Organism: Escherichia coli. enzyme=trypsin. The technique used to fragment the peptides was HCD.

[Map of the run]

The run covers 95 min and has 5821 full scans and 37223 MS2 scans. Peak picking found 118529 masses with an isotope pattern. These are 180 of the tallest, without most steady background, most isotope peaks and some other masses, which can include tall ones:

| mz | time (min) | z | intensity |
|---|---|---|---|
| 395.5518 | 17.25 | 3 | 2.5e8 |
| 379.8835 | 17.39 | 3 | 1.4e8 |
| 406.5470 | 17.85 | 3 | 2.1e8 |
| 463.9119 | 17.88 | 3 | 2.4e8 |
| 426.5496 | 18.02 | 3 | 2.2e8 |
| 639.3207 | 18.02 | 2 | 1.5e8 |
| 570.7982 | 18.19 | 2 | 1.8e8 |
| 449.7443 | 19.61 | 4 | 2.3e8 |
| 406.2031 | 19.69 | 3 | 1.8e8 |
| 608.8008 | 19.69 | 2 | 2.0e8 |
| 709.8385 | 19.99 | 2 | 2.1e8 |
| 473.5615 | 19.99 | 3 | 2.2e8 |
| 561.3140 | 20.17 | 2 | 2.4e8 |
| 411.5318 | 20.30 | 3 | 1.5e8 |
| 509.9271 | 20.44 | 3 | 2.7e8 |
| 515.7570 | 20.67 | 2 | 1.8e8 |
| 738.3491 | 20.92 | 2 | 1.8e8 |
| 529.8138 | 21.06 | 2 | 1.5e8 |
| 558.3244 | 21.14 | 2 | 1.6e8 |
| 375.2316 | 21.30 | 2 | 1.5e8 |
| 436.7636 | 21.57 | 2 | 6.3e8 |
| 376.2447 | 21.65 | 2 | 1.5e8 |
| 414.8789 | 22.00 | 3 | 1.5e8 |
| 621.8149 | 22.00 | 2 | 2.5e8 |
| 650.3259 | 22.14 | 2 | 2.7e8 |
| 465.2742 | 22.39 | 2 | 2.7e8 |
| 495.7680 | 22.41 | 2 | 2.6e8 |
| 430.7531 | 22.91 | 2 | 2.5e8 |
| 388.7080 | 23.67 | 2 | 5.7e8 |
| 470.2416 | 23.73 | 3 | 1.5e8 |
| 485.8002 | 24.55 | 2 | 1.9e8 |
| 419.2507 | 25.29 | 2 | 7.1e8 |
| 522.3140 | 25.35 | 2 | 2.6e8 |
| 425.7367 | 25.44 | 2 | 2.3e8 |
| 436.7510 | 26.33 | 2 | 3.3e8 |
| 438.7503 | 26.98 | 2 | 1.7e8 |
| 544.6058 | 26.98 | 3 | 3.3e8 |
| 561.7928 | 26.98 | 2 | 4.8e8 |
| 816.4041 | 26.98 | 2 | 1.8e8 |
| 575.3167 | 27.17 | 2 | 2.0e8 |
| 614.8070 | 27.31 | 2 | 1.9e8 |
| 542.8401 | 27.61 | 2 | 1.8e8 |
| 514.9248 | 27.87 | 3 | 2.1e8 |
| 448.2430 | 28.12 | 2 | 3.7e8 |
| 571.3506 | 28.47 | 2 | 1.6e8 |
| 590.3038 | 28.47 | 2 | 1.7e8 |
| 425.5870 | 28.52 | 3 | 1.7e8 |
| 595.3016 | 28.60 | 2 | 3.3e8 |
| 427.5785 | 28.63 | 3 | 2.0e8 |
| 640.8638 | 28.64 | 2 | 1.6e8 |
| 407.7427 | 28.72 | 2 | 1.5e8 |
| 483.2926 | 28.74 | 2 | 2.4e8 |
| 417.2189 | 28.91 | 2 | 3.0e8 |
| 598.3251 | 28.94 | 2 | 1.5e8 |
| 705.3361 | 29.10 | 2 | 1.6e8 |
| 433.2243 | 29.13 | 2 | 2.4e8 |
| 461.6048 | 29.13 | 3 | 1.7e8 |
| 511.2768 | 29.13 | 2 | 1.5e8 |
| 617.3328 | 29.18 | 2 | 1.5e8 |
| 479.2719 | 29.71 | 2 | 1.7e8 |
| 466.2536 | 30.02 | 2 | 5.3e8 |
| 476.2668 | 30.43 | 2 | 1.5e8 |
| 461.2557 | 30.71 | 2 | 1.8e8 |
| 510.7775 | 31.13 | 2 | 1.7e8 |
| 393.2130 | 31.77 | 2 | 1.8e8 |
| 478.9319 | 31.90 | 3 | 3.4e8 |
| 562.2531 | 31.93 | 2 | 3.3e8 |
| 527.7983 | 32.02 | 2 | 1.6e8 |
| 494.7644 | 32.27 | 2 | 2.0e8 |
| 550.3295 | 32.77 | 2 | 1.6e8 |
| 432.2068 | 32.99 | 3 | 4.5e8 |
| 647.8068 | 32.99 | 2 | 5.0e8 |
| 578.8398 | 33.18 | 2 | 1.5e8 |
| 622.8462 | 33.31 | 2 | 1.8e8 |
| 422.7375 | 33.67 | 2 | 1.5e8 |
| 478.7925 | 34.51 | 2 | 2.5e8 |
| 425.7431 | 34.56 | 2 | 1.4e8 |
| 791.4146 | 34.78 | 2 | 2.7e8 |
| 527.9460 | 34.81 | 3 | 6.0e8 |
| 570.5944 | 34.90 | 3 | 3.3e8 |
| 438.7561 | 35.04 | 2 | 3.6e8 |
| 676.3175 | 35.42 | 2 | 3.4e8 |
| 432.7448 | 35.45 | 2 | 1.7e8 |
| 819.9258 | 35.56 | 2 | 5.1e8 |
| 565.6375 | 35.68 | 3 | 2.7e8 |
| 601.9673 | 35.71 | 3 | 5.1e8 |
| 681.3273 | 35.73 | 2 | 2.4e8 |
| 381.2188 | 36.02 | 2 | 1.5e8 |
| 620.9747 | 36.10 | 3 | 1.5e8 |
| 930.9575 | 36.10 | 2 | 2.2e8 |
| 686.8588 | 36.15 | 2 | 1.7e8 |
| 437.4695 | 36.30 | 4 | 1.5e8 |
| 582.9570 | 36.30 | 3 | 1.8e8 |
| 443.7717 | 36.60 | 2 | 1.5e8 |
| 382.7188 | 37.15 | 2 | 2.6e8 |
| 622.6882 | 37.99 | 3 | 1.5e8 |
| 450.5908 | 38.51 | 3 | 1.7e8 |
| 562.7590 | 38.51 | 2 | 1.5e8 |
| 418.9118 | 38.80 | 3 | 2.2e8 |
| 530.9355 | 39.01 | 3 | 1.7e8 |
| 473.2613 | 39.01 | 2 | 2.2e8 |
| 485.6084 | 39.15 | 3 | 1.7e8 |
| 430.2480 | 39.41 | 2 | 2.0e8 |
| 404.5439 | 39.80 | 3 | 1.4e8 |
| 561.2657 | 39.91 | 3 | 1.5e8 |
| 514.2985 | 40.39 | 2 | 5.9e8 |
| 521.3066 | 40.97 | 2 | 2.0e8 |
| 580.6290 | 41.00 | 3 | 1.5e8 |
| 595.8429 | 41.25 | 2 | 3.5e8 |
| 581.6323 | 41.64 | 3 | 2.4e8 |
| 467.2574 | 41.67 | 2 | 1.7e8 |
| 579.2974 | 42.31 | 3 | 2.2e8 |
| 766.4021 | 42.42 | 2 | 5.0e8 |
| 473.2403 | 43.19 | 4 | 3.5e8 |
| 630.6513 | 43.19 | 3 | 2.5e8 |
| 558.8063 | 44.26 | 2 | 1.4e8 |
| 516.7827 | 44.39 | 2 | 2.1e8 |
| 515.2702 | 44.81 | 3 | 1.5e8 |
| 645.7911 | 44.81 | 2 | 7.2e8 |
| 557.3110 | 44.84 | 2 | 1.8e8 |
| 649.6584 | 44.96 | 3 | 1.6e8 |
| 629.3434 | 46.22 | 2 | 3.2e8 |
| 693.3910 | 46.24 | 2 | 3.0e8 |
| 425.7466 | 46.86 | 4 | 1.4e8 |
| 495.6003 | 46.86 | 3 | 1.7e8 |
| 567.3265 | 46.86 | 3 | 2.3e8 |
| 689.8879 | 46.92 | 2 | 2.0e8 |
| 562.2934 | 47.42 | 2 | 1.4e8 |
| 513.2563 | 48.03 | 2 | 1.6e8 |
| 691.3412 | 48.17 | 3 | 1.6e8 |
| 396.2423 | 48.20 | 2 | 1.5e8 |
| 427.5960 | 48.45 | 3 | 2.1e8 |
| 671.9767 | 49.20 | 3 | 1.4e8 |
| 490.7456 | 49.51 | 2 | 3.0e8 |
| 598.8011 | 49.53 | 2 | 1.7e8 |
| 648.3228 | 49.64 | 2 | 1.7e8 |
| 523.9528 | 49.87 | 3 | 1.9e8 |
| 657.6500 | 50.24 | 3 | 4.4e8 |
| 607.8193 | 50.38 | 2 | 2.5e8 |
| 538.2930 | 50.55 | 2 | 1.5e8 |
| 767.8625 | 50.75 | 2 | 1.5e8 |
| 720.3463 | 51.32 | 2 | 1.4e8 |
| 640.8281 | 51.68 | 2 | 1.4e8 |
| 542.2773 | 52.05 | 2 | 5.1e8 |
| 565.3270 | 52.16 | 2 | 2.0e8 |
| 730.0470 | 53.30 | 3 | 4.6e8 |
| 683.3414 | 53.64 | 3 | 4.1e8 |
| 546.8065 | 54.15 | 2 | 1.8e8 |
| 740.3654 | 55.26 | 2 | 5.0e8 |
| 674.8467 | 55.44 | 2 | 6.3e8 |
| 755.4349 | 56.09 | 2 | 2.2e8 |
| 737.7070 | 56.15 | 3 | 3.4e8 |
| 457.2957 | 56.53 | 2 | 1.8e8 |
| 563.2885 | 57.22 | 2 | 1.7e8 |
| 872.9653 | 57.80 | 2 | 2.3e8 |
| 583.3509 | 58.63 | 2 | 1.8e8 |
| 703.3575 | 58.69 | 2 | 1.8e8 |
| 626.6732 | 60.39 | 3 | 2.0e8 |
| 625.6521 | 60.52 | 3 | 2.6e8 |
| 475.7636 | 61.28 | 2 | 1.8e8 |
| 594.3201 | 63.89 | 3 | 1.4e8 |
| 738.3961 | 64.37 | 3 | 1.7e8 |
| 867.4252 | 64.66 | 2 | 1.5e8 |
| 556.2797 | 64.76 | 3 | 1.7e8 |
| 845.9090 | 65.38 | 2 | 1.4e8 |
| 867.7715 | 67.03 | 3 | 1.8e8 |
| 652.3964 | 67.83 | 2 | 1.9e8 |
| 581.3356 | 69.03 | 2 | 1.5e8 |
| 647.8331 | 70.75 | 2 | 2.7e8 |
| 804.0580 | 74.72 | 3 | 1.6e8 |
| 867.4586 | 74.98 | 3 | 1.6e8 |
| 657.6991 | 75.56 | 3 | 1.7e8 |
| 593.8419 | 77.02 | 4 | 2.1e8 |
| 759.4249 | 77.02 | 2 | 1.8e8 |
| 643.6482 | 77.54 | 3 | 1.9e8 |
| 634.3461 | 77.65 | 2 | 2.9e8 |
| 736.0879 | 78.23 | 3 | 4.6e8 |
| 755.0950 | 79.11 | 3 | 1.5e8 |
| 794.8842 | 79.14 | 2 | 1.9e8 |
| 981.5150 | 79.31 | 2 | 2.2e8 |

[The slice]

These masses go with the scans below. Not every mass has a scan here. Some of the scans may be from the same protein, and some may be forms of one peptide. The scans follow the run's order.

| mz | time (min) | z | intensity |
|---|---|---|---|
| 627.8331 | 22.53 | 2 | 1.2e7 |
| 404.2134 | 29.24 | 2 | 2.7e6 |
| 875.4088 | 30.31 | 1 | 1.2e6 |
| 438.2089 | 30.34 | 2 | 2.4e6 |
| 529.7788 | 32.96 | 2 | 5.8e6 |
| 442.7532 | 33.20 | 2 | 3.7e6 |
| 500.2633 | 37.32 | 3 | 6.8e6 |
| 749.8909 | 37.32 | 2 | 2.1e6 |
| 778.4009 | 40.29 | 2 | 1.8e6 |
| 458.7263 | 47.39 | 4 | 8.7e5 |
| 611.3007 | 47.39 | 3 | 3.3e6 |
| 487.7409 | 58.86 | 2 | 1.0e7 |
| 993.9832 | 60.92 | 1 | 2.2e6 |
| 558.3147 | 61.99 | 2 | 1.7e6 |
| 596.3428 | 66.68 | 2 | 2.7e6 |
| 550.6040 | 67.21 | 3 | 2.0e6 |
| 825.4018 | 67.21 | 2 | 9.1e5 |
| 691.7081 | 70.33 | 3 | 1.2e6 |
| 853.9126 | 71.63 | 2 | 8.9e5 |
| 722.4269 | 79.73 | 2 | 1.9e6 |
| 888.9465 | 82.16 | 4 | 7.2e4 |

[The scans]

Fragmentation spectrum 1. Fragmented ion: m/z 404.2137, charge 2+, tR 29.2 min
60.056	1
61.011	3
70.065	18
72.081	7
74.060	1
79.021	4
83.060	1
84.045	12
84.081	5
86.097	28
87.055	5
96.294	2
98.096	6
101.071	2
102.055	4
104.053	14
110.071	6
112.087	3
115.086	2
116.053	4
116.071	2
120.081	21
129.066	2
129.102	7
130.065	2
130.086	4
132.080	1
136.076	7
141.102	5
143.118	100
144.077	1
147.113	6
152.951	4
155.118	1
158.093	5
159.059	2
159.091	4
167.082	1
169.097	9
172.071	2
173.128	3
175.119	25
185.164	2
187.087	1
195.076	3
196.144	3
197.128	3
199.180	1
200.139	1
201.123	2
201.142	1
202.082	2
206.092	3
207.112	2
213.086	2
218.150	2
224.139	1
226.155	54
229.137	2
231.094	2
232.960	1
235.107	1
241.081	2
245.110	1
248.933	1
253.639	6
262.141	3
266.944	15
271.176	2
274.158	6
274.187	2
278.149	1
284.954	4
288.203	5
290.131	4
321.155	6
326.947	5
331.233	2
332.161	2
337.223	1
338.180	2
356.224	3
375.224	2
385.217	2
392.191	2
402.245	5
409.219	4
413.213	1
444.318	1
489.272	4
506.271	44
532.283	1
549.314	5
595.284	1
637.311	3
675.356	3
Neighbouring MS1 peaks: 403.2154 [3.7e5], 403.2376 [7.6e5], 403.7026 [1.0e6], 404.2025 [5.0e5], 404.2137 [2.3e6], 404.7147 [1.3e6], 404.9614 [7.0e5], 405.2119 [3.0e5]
Ranking:
#1 GLMPAYR | 0.85
#2 another sequence or form | 0.15
Peak identities:
immonium P: 70.065
immonium L/I: 86.097
immonium M: 104.053
immonium R-NH3: 112.087
immonium Y: 136.076
PA-CO internal: 141.102
a(2): 143.118
y(1)-NH3: 158.093
PA internal: 169.097
y(1): 175.119
AY-CO internal: 207.112
AY internal: 235.107
y(4)²⁺: 253.639
a(3): 274.158
y(2)-NH3: 321.155
PAY internal: 332.161
y(2): 338.180
y(3)-NH3: 392.191
y(3): 409.219
y(4): 506.271
y(5): 637.311

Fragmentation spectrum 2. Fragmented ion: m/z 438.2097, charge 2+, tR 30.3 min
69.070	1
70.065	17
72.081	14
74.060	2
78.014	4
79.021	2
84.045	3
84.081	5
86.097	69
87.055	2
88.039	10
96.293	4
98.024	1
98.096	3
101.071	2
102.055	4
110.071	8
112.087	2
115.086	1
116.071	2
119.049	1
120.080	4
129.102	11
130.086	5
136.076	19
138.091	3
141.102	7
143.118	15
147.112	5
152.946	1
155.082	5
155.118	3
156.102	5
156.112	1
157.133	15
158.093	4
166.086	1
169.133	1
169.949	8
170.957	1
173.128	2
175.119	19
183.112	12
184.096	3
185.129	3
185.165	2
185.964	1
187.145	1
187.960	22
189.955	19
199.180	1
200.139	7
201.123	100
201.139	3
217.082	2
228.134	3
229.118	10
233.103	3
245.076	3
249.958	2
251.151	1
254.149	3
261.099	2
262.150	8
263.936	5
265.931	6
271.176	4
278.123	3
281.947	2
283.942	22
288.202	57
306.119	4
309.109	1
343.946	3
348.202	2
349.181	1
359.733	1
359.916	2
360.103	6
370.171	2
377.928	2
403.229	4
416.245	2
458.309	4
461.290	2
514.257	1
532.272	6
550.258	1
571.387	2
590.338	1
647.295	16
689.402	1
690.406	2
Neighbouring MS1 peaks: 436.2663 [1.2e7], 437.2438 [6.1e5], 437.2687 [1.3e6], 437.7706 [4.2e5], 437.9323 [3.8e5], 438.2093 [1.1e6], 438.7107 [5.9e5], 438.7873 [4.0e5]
Ranking:
#1 DLDEDIR | 0.99
Peak identities:
immonium E-H2O: 84.045
immonium L/I: 86.097
a(1): 88.039
immonium E: 102.055
immonium R-NH3: 112.087
y(1)-NH3: 158.093
y(1): 175.119
a(2): 201.123
DE-CO internal: 217.082
b(2): 229.118
DE internal: 245.076
y(2)-NH3: 271.176
y(2): 288.202
DED internal: 360.103
y(3): 403.229
y(4)-H2O: 514.257
y(4): 532.272
y(5): 647.295

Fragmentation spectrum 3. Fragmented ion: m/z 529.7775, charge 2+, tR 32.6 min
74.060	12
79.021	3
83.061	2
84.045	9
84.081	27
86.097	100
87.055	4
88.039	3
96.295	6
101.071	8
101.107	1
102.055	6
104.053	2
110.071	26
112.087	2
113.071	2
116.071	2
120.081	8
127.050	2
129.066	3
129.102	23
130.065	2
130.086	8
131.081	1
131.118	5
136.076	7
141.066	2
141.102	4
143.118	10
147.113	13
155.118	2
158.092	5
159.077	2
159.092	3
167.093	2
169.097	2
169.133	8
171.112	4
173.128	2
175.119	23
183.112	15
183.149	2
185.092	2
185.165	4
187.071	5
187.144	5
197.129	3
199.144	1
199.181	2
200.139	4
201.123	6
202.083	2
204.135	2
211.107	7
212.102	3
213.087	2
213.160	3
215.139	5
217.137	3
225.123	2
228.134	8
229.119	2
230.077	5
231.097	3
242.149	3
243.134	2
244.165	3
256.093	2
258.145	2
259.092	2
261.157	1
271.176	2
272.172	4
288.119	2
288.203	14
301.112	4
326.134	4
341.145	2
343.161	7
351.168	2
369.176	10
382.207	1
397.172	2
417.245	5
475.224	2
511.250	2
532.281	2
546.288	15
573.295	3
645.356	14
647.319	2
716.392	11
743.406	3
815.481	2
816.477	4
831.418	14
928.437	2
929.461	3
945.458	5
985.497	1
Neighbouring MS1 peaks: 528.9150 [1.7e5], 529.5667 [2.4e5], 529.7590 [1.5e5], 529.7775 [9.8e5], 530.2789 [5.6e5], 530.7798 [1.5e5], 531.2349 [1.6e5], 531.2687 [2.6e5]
Ranking:
#1 LNDAVEELR | 0.99
Peak identities:
immonium E-H2O: 84.045
immonium L/I: 86.097
immonium N: 87.055
immonium D: 88.039
immonium E: 102.055
immonium R-NH3: 112.087
y(1)-NH3: 158.092
y(1): 175.119
a(2): 200.139
b(2)-NH3: 211.107
b(2): 228.134
y(2)-NH3: 271.176
y(2): 288.203
NDA internal: 301.112
b(3)-NH3: 326.134
b(3): 343.161
b(4)-NH3: 397.172
y(3): 417.245
y(4): 546.288
y(5): 645.356
y(6): 716.392
y(7): 831.418
y(8)-NH3: 928.437
y(8): 945.458

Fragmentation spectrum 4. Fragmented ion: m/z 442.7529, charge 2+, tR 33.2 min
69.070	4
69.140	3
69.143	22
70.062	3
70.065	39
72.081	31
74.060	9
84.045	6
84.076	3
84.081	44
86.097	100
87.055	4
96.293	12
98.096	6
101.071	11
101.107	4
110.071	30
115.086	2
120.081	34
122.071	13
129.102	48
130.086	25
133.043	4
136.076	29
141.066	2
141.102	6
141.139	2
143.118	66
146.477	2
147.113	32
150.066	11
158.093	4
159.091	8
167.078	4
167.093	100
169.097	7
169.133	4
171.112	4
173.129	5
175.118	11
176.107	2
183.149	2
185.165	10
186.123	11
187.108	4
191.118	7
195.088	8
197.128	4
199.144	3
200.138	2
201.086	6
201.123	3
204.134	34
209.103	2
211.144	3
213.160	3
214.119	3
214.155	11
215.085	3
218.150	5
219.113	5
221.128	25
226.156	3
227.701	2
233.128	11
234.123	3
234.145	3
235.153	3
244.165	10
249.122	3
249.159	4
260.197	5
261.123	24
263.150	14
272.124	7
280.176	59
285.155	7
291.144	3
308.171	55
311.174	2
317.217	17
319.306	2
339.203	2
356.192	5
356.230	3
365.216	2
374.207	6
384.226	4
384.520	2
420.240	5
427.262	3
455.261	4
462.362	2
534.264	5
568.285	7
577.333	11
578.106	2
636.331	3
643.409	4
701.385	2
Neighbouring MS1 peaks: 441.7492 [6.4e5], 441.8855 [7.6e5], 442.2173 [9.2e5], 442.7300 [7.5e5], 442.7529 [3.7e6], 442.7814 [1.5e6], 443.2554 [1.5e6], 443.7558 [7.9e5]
Ranking:
#1 (cam)-HLPYIGK | 0.65
#2 H(cam)LPYIGK | 0.25
Localization is not certain.
Peak identities, assuming the first:
immonium P: 70.065
immonium K-NH3: 84.081
immonium L/I: 86.097
immonium K: 101.107
immonium H: 110.071
y(1)-H2O: 129.102
y(1)-NH3: 130.086
immonium Y: 136.076
IG-CO internal: 143.118
y(1): 147.113
a(1): 167.093
IG internal: 171.112
LP-CO internal: 183.149
y(2)-H2O: 186.123
y(2)-NH3: 187.108
b(1): 195.088
y(2): 204.134
LP internal: 211.144
PY-CO internal: 233.128
PY internal: 261.123
a(2): 280.176
b(2): 308.171
y(3): 317.217
LPY internal: 374.207
b(4): 568.285
y(5): 577.333

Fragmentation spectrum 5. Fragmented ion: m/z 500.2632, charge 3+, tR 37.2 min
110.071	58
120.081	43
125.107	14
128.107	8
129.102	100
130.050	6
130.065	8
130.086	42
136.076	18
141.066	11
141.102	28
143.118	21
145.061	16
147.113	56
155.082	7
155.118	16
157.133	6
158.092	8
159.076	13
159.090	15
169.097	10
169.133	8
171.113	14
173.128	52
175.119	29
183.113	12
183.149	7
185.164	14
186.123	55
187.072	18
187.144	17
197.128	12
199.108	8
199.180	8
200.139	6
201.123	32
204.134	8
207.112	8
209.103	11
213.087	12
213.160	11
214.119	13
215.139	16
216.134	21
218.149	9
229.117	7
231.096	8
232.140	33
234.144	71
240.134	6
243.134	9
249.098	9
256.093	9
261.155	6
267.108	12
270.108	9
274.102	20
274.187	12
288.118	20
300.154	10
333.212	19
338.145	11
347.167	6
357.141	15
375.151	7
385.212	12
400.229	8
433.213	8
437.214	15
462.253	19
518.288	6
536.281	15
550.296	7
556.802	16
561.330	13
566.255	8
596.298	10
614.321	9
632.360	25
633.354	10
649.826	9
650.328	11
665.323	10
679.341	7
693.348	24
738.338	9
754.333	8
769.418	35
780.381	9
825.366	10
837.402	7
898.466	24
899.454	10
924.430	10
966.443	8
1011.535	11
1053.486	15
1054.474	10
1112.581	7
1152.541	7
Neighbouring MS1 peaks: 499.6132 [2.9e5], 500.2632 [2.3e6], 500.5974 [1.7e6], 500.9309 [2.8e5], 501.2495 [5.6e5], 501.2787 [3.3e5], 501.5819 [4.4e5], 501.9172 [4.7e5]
Ranking:
#1 LSGETLEHAVEVSK | 0.99
Peak identities:
immonium H: 110.071
y(1)-H2O: 129.102
y(1)-NH3: 130.086
y(1): 147.113
a(2): 173.128
b(2)-H2O: 183.113
b(2): 201.123
y(2)-H2O: 216.134
y(2): 234.144
b(3)-H2O: 240.134
SGE-H2O internal: 256.093
GET-H2O internal: 270.108
SGE internal: 274.102
GET internal: 288.118
AVE internal: 300.154
y(3): 333.212
EHA internal: 338.145
SGET internal: 375.151
y(7)²⁺: 385.212
EHAV internal: 437.214
y(4): 462.253
y(10)²⁺: 556.802
y(5): 561.330
y(6): 632.360
y(12)²⁺: 649.826
y(12)²⁺ iso1: 650.328
y(13)²⁺: 693.348
y(7): 769.418
y(8): 898.466
y(9): 1011.535
y(10): 1112.581

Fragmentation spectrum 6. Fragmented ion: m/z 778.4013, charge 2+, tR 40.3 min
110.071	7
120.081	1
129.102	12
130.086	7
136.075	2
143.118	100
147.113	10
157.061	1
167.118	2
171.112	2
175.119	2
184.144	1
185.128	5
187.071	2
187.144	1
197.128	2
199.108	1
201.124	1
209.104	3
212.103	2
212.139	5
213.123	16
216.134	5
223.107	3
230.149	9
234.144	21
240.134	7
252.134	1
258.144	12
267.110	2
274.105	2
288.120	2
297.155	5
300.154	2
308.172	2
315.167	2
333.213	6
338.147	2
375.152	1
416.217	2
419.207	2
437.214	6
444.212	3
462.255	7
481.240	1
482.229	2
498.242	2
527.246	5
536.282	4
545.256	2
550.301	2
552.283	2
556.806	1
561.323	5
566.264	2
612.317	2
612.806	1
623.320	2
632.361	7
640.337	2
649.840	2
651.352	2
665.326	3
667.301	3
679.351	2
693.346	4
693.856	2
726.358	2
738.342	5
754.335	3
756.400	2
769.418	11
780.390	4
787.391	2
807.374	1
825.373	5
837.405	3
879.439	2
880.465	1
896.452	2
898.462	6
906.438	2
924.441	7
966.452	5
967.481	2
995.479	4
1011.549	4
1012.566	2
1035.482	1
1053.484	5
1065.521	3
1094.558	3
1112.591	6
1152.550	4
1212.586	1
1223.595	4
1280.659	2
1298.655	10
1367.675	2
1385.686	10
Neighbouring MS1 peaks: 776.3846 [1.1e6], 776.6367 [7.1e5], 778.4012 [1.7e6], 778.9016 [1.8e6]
Against scan 5, the neutral mass is about 57.02 Da heavier. Shared peaks include scan 5's y(5), y(6), y(7), y(8), y(9), y(10), y(10)²⁺ and y(13)²⁺. Moved by the same mass: scan 5's b(2) to 258.144.
Ranking:
#1 (cam)-LSGETLEHAVEVSK | 0.80
#2 another sequence or form | 0.20
Peak identities:
immonium H: 110.071
y(1)-H2O: 129.102
y(1)-NH3: 130.086
a(1): 143.118
y(1): 147.113
b(1): 171.112
GE internal: 187.071
HA internal: 209.104
y(2)-H2O: 216.134
a(2): 230.149
y(2): 234.144
b(2)-H2O: 240.134
b(2): 258.144
EH internal: 267.110
SGE internal: 274.105
GET internal: 288.120
b(3)-H2O: 297.155
AVE internal: 300.154
HAV internal: 308.172
b(3): 315.167
y(3): 333.213
EHA internal: 338.147
SGET internal: 375.152
a(4): 416.217
EHAV internal: 437.214
b(4): 444.212
y(4): 462.255
TLEH internal: 481.240
b(9)²⁺: 498.242
b(5)-H2O: 527.246
b(5): 545.256
y(10)²⁺: 556.806
y(5): 561.323
y(11)-H2O²⁺: 612.317
y(11)-NH3²⁺: 612.806
y(6): 632.361
y(13)²⁺: 693.346
y(7): 769.418
a(8): 896.452
y(8): 898.462
b(8)-H2O: 906.438
b(8): 924.441
a(9): 967.481
b(9): 995.479
y(9): 1011.549
y(10): 1112.591
b(11): 1223.595
y(12)-H2O: 1280.659
y(12): 1298.655
y(13)-H2O: 1367.675
y(13): 1385.686

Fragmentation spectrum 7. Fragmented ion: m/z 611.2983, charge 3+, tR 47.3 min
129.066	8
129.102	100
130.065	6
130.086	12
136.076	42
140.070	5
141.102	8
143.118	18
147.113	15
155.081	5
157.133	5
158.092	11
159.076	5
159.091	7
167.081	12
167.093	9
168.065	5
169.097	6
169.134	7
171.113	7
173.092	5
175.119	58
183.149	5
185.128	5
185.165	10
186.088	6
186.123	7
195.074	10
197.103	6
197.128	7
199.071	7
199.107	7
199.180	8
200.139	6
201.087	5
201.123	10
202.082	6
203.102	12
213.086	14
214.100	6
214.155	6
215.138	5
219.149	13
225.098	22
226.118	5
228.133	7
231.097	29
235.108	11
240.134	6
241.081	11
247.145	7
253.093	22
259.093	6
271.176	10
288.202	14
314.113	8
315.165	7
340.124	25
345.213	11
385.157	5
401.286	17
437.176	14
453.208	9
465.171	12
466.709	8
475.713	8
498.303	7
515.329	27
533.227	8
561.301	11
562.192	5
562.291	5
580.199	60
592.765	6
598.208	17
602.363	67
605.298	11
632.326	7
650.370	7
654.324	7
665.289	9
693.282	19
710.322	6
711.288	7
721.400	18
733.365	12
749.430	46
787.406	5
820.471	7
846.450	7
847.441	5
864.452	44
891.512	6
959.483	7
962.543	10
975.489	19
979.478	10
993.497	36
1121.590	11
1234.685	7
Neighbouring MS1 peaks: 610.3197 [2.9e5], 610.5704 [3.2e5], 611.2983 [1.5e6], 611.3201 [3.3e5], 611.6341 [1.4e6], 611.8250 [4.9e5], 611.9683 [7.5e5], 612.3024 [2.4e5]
Ranking:
#1 EESHDIKEDFSNLIR | 0.99
Peak identities:
y(1)-NH3: 158.092
y(1): 175.119
SH-CO internal: 197.103
NL-CO internal: 200.139
SN internal: 202.082
SH internal: 225.098
NL internal: 228.133
a(2): 231.097
FS internal: 235.108
b(2)-H2O: 241.081
HD internal: 253.093
b(2): 259.093
y(2)-NH3: 271.176
y(2): 288.202
SNL internal: 315.165
SHD internal: 340.124
y(3): 401.286
SHDI internal: 453.208
b(4)-H2O: 465.171
b(8)-H2O²⁺: 475.713
y(4)-NH3: 498.303
y(4): 515.329
b(9)-H2O²⁺: 533.227
y(9)²⁺: 561.301
b(5)-H2O: 580.199
b(5): 598.208
y(5): 602.363
precursor-H2O³⁺: 605.298
b(6)-H2O: 693.282
b(6): 711.288
y(6): 749.430
y(13)²⁺: 787.406
y(7)-H2O: 846.450
y(7)-NH3: 847.441
y(7): 864.452
y(8)-H2O: 975.489
y(8): 993.497
y(9): 1121.590
y(10): 1234.685

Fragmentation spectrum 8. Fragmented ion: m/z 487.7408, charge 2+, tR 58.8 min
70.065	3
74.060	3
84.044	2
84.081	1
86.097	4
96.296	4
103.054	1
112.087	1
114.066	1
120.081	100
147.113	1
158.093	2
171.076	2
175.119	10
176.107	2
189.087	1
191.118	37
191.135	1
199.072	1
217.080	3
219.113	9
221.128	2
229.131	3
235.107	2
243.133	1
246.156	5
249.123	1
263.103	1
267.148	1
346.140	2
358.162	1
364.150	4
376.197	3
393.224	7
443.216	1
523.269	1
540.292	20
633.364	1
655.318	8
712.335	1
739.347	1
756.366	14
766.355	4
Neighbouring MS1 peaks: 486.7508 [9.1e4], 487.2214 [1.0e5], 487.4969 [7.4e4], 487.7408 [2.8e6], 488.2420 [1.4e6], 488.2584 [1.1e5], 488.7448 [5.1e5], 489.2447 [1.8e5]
Ranking:
#1 AFTDFFAR | 0.99
Peak identities:
immonium T: 74.060
immonium R-NH3: 112.087
immonium F: 120.081
y(1)-NH3: 158.093
y(1): 175.119
TD-CO internal: 189.087
a(2): 191.118
TD-H2O internal: 199.072
TD internal: 217.080
b(2): 219.113
FT-CO internal: 221.128
y(2)-NH3: 229.131
DF-CO internal: 235.107
y(2): 246.156
FT internal: 249.123
DF internal: 263.103
FTD-H2O internal: 346.140
FTD internal: 364.150
y(3)-NH3: 376.197
y(3): 393.224
y(7)-H2O²⁺: 443.216
y(4)-NH3: 523.269
y(4): 540.292
y(5): 655.318
y(6)-NH3: 739.347
y(6): 756.366

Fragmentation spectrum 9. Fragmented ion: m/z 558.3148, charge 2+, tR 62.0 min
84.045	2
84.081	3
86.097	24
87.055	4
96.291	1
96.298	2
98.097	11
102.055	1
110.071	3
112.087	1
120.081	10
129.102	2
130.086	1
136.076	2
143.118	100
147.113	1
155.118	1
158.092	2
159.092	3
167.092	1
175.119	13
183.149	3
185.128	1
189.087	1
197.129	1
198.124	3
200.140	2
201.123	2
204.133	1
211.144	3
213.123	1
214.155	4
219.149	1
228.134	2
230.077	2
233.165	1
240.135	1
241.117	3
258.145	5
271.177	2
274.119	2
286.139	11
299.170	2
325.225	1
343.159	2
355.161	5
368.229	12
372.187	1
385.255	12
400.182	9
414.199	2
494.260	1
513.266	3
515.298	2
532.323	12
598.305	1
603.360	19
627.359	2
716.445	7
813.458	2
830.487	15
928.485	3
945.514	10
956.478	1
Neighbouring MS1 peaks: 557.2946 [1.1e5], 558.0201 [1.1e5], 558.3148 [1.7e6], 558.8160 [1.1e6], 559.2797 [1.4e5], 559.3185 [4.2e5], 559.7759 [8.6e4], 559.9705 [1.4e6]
Ranking:
#1 (cam)-LDNLAFPLR | 0.90
Peak identities:
immonium L/I: 86.097
immonium N: 87.055
immonium R-NH3: 112.087
immonium F: 120.081
a(1): 143.118
y(1)-NH3: 158.092
y(1): 175.119
PL-CO internal: 183.149
LA internal: 185.128
NL-CO internal: 200.140
PL internal: 211.144
NL internal: 228.134
DN internal: 230.077
a(2): 258.145
y(2)-NH3: 271.177
b(2): 286.139
NLA internal: 299.170
DNL internal: 343.159
y(3)-NH3: 368.229
a(3): 372.187
y(3): 385.255
b(3): 400.182
DNLA internal: 414.199
b(4): 513.266
y(4)-NH3: 515.298
y(4): 532.323
y(5): 603.360
y(6): 716.445
y(7)-NH3: 813.458
y(7): 830.487
y(8)-NH3: 928.485
y(8): 945.514

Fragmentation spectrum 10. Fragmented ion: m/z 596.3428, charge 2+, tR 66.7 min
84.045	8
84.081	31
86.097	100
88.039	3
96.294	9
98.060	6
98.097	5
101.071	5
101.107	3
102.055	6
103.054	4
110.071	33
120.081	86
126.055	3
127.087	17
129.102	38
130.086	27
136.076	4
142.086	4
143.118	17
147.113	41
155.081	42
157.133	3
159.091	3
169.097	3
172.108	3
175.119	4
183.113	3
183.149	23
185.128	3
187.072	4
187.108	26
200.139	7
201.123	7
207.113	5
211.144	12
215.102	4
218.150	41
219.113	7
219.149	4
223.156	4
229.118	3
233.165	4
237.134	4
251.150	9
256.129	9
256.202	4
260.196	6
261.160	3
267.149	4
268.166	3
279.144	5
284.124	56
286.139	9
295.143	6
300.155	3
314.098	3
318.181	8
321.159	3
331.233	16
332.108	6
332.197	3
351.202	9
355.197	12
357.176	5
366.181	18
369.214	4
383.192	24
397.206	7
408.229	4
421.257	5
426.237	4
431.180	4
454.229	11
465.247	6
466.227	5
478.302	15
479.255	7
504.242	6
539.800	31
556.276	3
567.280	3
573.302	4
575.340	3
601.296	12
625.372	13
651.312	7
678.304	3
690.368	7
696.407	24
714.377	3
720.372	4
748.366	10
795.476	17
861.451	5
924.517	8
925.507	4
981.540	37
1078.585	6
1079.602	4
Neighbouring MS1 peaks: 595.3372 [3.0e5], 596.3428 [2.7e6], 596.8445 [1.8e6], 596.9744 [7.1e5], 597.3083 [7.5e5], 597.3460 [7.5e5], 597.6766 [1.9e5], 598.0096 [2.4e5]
Ranking:
#1 LPGEVAFFIAK | 0.99
Peak identities:
immonium E-H2O: 84.045
immonium K-NH3: 84.081
immonium L/I: 86.097
immonium K: 101.107
immonium E: 102.055
immonium F: 120.081
PG-CO internal: 127.087
y(1)-H2O: 129.102
y(1)-NH3: 130.086
y(1): 147.113
PG internal: 155.081
IA-CO internal: 157.133
a(2): 183.149
IA internal: 185.128
GE internal: 187.072
y(2)-H2O: 200.139
y(2)-NH3: 201.123
b(2): 211.144
y(2): 218.150
AF internal: 219.113
EV internal: 229.118
FI-CO internal: 233.165
FI internal: 261.160
FF-CO internal: 267.149
b(3): 268.166
PGE internal: 284.124
GEV internal: 286.139
FF internal: 295.143
EVA internal: 300.155
VAF internal: 318.181
y(3): 331.233
FIA internal: 332.197
GEVA internal: 357.176
AFF internal: 366.181
a(4): 369.214
PGEV internal: 383.192
b(4): 397.206
FFI internal: 408.229
PGEVA internal: 454.229
VAFF internal: 465.247
y(4): 478.302
y(10)²⁺: 539.800
PGEVAF internal: 601.296
y(5): 625.372
y(6): 696.407
b(7): 714.377
y(7): 795.476
b(8): 861.451
y(8): 924.517
y(9): 981.540
y(10): 1078.585

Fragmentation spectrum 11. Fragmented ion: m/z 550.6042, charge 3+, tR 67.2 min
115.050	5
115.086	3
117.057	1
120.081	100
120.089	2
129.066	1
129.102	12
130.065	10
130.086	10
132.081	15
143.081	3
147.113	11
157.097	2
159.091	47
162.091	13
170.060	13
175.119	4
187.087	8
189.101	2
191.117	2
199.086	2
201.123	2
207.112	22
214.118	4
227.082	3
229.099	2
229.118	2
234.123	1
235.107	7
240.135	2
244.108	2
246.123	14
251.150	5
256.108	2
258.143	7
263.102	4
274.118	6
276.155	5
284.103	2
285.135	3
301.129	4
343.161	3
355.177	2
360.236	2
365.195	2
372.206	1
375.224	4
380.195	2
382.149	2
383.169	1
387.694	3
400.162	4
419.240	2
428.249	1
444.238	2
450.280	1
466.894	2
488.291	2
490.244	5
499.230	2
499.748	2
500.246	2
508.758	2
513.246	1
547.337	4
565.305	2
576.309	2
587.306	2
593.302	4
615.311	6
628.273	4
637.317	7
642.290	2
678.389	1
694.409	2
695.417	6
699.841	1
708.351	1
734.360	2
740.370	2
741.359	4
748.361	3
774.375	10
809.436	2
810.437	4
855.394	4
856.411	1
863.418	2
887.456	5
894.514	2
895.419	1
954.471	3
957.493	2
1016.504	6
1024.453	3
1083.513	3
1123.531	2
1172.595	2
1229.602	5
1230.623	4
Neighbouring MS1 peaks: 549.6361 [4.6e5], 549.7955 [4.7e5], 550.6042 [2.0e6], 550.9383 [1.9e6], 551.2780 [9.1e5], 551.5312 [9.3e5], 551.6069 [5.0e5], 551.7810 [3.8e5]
Ranking:
#1 FSWGGVELHFDVEK | 0.99
Peak identities:
GG internal: 115.050
immonium F: 120.081
y(1)-H2O: 129.102
y(1)-NH3: 130.086
y(1): 147.113
GV internal: 157.097
immonium W: 159.091
VE-CO internal: 201.123
a(2): 207.112
GGV internal: 214.118
VE internal: 229.118
b(2): 235.107
WG internal: 244.108
SW-CO internal: 246.123
SW-H2O internal: 256.108
y(2)-H2O: 258.143
FD internal: 263.102
SW internal: 274.118
y(2): 276.155
HF internal: 285.135
WGG internal: 301.129
GGVE internal: 343.161
y(3): 375.224
ELH internal: 380.195
y(6)²⁺: 387.694
HFD internal: 400.162
y(7)²⁺: 444.238
y(4): 490.244
HFDV internal: 499.230
y(8)-H2O²⁺: 499.748
y(8)-NH3²⁺: 500.246
y(8)²⁺: 508.758
LHFD internal: 513.246
y(11)²⁺: 615.311
y(5): 637.317
y(12)-NH3²⁺: 699.841
y(12)²⁺: 708.351
y(6): 774.375
y(7): 887.456
y(8): 1016.504
y(10): 1172.595
y(11): 1229.602
Likely interfering peptide: LHNIEQQLLSMFGDTDGKR [z=4] - y(1) 175.119, b(2) 251.150, y(3) 360.236, b(3) 365.195, y(5) 576.309, y(7) 748.361

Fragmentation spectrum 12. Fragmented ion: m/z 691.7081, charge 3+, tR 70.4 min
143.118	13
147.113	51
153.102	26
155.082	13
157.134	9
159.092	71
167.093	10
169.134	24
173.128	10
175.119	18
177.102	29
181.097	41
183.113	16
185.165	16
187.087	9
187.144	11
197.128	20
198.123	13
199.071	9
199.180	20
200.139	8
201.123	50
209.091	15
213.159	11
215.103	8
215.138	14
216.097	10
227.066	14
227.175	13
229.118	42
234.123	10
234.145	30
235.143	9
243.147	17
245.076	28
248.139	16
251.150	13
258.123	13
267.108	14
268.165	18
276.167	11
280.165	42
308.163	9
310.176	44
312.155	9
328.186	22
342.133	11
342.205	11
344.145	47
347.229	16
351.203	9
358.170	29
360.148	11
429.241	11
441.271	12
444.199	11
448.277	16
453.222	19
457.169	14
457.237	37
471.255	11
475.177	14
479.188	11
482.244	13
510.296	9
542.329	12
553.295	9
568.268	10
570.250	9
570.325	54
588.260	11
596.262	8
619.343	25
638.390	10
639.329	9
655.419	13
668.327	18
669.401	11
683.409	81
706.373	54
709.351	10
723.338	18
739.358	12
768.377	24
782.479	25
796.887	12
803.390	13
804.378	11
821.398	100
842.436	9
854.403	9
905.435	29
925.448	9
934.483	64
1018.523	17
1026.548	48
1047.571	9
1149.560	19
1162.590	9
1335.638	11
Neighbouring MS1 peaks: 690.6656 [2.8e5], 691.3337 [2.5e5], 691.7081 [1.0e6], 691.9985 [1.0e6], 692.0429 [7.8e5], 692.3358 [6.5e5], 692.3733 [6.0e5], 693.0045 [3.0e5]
Ranking:
#1 (cam)-GKDVLIVEDIIDSGNTLSK | 0.70
#2 another sequence or form | 0.30
Peak identities:
y(1): 147.113
y(2): 234.145
b(2): 243.147
y(6)²⁺: 310.176
DVL internal: 328.186
b(6)²⁺: 342.205
VED internal: 344.145
y(3): 347.229
b(3): 358.170
SGNT internal: 360.148
DVLI internal: 441.271
y(4): 448.277
b(4): 457.237
a(5): 542.329
b(5)-NH3: 553.295
b(5): 570.325
y(6): 619.343
b(6): 683.409
y(7): 706.373
b(7): 782.479
y(8)-H2O: 803.390
y(8)-NH3: 804.378
y(8): 821.398
y(9): 934.483
b(9): 1026.548
y(10): 1047.571
y(11): 1162.590

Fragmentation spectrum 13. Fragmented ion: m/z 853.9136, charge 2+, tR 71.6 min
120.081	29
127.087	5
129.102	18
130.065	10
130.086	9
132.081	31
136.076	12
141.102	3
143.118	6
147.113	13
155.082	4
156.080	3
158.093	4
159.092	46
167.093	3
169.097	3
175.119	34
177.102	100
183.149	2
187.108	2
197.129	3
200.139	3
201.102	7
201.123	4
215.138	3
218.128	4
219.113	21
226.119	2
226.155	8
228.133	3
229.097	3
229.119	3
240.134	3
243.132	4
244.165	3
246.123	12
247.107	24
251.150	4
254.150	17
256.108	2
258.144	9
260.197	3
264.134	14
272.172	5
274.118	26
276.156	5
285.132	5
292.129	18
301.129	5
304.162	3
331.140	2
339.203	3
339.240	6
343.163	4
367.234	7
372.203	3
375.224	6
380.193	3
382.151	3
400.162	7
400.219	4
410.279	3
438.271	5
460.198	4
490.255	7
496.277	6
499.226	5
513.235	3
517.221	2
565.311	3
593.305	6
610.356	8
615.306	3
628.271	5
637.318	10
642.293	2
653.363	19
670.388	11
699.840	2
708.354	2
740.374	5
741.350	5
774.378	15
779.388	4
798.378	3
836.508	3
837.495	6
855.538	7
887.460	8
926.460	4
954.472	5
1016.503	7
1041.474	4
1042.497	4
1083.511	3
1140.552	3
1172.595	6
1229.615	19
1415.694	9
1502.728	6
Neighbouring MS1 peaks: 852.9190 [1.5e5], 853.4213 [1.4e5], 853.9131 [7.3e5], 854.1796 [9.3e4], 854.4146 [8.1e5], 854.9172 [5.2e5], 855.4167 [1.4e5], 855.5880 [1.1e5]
Relative to scan 11, this peptide measures about 57.02 Da heavier. Recurring here: scan 11's y(5), y(6), y(7), y(8), y(10), y(11), y(11)²⁺ and y(12)²⁺. Shifted by that mass: that scan's b(2) to 292.129.
Ranking:
#1 (cam)-FSWGGVELHFDVEK | 0.85
#2 another sequence or form | 0.15
Peak identities:
immonium F: 120.081
y(1)-H2O: 129.102
y(1)-NH3: 130.086
y(1): 147.113
immonium W: 159.092
a(1): 177.102
VE-CO internal: 201.123
EL-CO internal: 215.138
VE internal: 229.119
EL internal: 243.132
LH internal: 251.150
y(2)-H2O: 258.144
a(2): 264.134
b(2)-H2O: 274.118
y(2): 276.156
b(2): 292.129
WGG internal: 301.129
SWG internal: 331.140
GGVE internal: 343.163
y(3): 375.224
ELH internal: 380.193
HFD internal: 400.162
b(3)-H2O: 460.198
y(4): 490.255
HFDV internal: 499.226
b(4)-H2O: 517.221
y(11)²⁺: 615.306
y(5): 637.318
y(12)-NH3²⁺: 699.840
y(12)²⁺: 708.354
y(6): 774.378
y(7): 887.460
y(8): 1016.503
y(10): 1172.595
y(11): 1229.615
y(12): 1415.694
y(13): 1502.728

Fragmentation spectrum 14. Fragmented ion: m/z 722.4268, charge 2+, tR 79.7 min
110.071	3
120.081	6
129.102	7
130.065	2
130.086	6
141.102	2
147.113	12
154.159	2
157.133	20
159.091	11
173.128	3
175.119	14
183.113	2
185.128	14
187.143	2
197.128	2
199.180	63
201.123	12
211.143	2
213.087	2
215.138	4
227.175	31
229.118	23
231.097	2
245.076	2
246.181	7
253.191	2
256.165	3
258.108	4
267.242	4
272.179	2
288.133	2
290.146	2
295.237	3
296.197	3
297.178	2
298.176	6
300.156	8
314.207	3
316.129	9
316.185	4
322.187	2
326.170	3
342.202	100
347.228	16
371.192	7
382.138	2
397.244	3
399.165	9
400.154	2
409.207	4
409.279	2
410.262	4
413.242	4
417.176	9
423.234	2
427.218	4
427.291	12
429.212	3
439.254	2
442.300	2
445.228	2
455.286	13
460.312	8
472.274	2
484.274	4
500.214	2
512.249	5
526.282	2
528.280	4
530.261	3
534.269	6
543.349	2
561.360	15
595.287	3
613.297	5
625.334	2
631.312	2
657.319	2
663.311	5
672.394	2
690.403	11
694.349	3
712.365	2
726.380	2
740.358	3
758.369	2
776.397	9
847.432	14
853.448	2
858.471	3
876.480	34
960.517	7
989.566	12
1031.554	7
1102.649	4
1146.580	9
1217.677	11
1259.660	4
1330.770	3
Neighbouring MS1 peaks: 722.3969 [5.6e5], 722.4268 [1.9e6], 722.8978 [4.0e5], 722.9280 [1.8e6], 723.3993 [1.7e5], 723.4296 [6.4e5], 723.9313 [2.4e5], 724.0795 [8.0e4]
Ranking:
#1 ILDLIWETLTVK | 0.99
Peak identities:
y(1)-H2O: 129.102
y(1)-NH3: 130.086
y(1): 147.113
immonium W: 159.091
TV-CO internal: 173.128
TV-H2O internal: 183.113
TL-CO internal: 187.143
TL-H2O internal: 197.128
a(2): 199.180
TV internal: 201.123
ET-H2O internal: 213.087
TL internal: 215.138
b(2): 227.175
LD internal: 229.118
ET internal: 231.097
y(2): 246.181
WE-CO internal: 288.133
TLT-H2O internal: 298.176
a(3): 314.207
WE internal: 316.129
TLT internal: 316.185
b(3): 342.202
y(3): 347.228
WET-H2O internal: 399.165
WET internal: 417.176
a(4): 427.291
IWE internal: 429.212
y(4)-H2O: 442.300
ETLT internal: 445.228
b(4): 455.286
y(4): 460.312
DLIW internal: 528.280
IWET internal: 530.261
y(5)-H2O: 543.349
y(5): 561.360
y(6)-H2O: 672.394
y(6): 690.403
y(7)-H2O: 858.471
y(7): 876.480
y(8): 989.566
y(9): 1102.649
y(10): 1217.677
y(11): 1330.770
Likely interfering peptide: ALLDALAIEMLDR [z=2] - y(1) 175.119, b(2) 185.128, y(2) 290.146, b(4) 413.242, b(5) 484.274, y(4) 534.269, y(5) 663.311, y(6) 776.397, y(7) 847.432, y(8) 960.517, y(9) 1031.554, y(10) 1146.580, y(11) 1259.660

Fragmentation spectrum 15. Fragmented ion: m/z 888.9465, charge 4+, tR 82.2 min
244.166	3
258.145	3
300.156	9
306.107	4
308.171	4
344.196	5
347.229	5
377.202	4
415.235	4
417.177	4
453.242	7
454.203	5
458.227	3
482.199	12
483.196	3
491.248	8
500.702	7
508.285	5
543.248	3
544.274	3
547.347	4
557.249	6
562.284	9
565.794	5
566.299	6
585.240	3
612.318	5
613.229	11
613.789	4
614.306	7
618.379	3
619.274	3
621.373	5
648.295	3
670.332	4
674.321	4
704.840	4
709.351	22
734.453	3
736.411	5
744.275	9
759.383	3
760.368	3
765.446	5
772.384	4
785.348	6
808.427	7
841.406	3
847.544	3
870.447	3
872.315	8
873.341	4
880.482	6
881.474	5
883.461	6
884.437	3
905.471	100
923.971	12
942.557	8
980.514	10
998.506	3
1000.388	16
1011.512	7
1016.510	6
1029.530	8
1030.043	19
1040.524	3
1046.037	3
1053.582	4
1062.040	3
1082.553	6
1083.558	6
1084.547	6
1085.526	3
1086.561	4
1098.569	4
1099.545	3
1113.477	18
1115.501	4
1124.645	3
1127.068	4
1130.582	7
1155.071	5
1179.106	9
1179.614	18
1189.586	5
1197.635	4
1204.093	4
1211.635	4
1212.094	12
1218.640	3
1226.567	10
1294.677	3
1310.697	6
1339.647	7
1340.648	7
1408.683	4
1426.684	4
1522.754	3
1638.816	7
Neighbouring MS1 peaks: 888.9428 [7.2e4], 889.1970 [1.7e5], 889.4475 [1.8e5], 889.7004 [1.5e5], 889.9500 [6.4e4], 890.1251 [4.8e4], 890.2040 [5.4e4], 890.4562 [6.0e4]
Ranking:
#1 DTQHMMQQILLSLVHALYEGNPQPVFANTEK | 0.99
Peak identities:
y(2)-H2O: 258.145
VHA internal: 308.171
PVF internal: 344.196
y(3): 377.202
PVFA internal: 415.235
y(8)²⁺: 453.242
a(4): 454.203
b(4): 482.199
y(4): 491.248
b(8)²⁺: 500.702
y(5)-H2O: 544.274
b(9)²⁺: 557.249
y(5): 562.284
y(10)²⁺: 565.794
y(10)²⁺ iso1: 566.299
a(5): 585.240
b(5): 613.229
b(10)²⁺: 613.789
y(11)-NH3²⁺: 614.306
b(11)²⁺: 670.332
b(12)-H2O²⁺: 704.840
y(6): 709.351
b(6): 744.275
y(7): 808.427
precursor-H2O⁴⁺: 884.437
y(8): 905.471
b(16)²⁺: 923.971
b(17)²⁺: 980.514
y(18)-H2O²⁺: 998.506
b(8): 1000.388
y(9)-NH3: 1016.510
b(18)²⁺: 1062.040
y(20)-H2O²⁺: 1098.569
b(9): 1113.477
y(10): 1130.582
b(20)²⁺: 1155.071
y(22)-H2O²⁺: 1211.635
b(21)²⁺: 1212.094
b(10): 1226.567
b(11): 1339.647
b(11) iso1: 1340.648
b(12)-H2O: 1408.683
b(12): 1426.684
b(13)-NH3: 1522.754
b(14): 1638.816

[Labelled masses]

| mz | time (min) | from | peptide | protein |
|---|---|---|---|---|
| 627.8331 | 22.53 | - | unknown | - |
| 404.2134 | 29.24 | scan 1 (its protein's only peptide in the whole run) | GLMPAYR | ykgL (rests on one peptide) |
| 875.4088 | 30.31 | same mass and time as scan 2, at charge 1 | DLDEDIR | hpt |
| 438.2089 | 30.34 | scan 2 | DLDEDIR | hpt |
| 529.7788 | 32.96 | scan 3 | LNDAVEELR | yeeA |
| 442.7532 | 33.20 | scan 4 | (cam)-HLPYIGK (site uncertain) | hpt |
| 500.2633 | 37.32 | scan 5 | LSGETLEHAVEVSK | yjaG |
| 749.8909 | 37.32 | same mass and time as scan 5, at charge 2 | LSGETLEHAVEVSK | yjaG |
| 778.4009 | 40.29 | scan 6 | (cam)-LSGETLEHAVEVSK (uncertain) | yjaG, if the peptide is right |
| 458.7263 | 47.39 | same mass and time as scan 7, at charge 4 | EESHDIKEDFSNLIR | dnaA |
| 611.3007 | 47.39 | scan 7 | EESHDIKEDFSNLIR | dnaA |
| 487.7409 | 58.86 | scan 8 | AFTDFFAR | lpxA |
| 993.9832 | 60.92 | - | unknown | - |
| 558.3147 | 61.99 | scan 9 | (cam)-LDNLAFPLR | ycaR |
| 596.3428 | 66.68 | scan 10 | LPGEVAFFIAK | dnaA |
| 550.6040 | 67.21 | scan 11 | FSWGGVELHFDVEK | lplA |
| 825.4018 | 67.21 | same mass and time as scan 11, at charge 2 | FSWGGVELHFDVEK | lplA |
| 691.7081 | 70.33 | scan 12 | (cam)-GKDVLIVEDIIDSGNTLSK (uncertain) | hpt, if the peptide is right |
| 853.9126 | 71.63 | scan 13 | (cam)-FSWGGVELHFDVEK | lplA |
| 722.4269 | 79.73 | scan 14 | ILDLIWETLTVK | yjaG |
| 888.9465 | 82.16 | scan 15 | DTQHMMQQILLSLVHALYEGNPQPVFANTEK | yeeA |

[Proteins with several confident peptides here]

- Scans 2 and 4: 2 peptides of Hypoxanthine phosphoribosyltransferase (hpt, P0A9M2). These scans cover residues 85-91 and 166-172 of its 178 residues. Scan 12 may belong here too.
- Scans 3 and 15: 2 peptides of Inner membrane protein YeeA (yeeA, P33011). These scans cover residues 270-309 of its 352 residues.
- Scans 5 and 14: 2 peptides of Uncharacterized protein YjaG (yjaG, P32680). These scans cover residues 51-62 and 108-121 of its 196 residues. Scan 6 may belong here too.
- Scans 7 and 10: 2 peptides of Chromosomal replication initiator protein DnaA (dnaA, Q8XBZ3). These scans cover residues 317-327 and 449-463 of its 467 residues.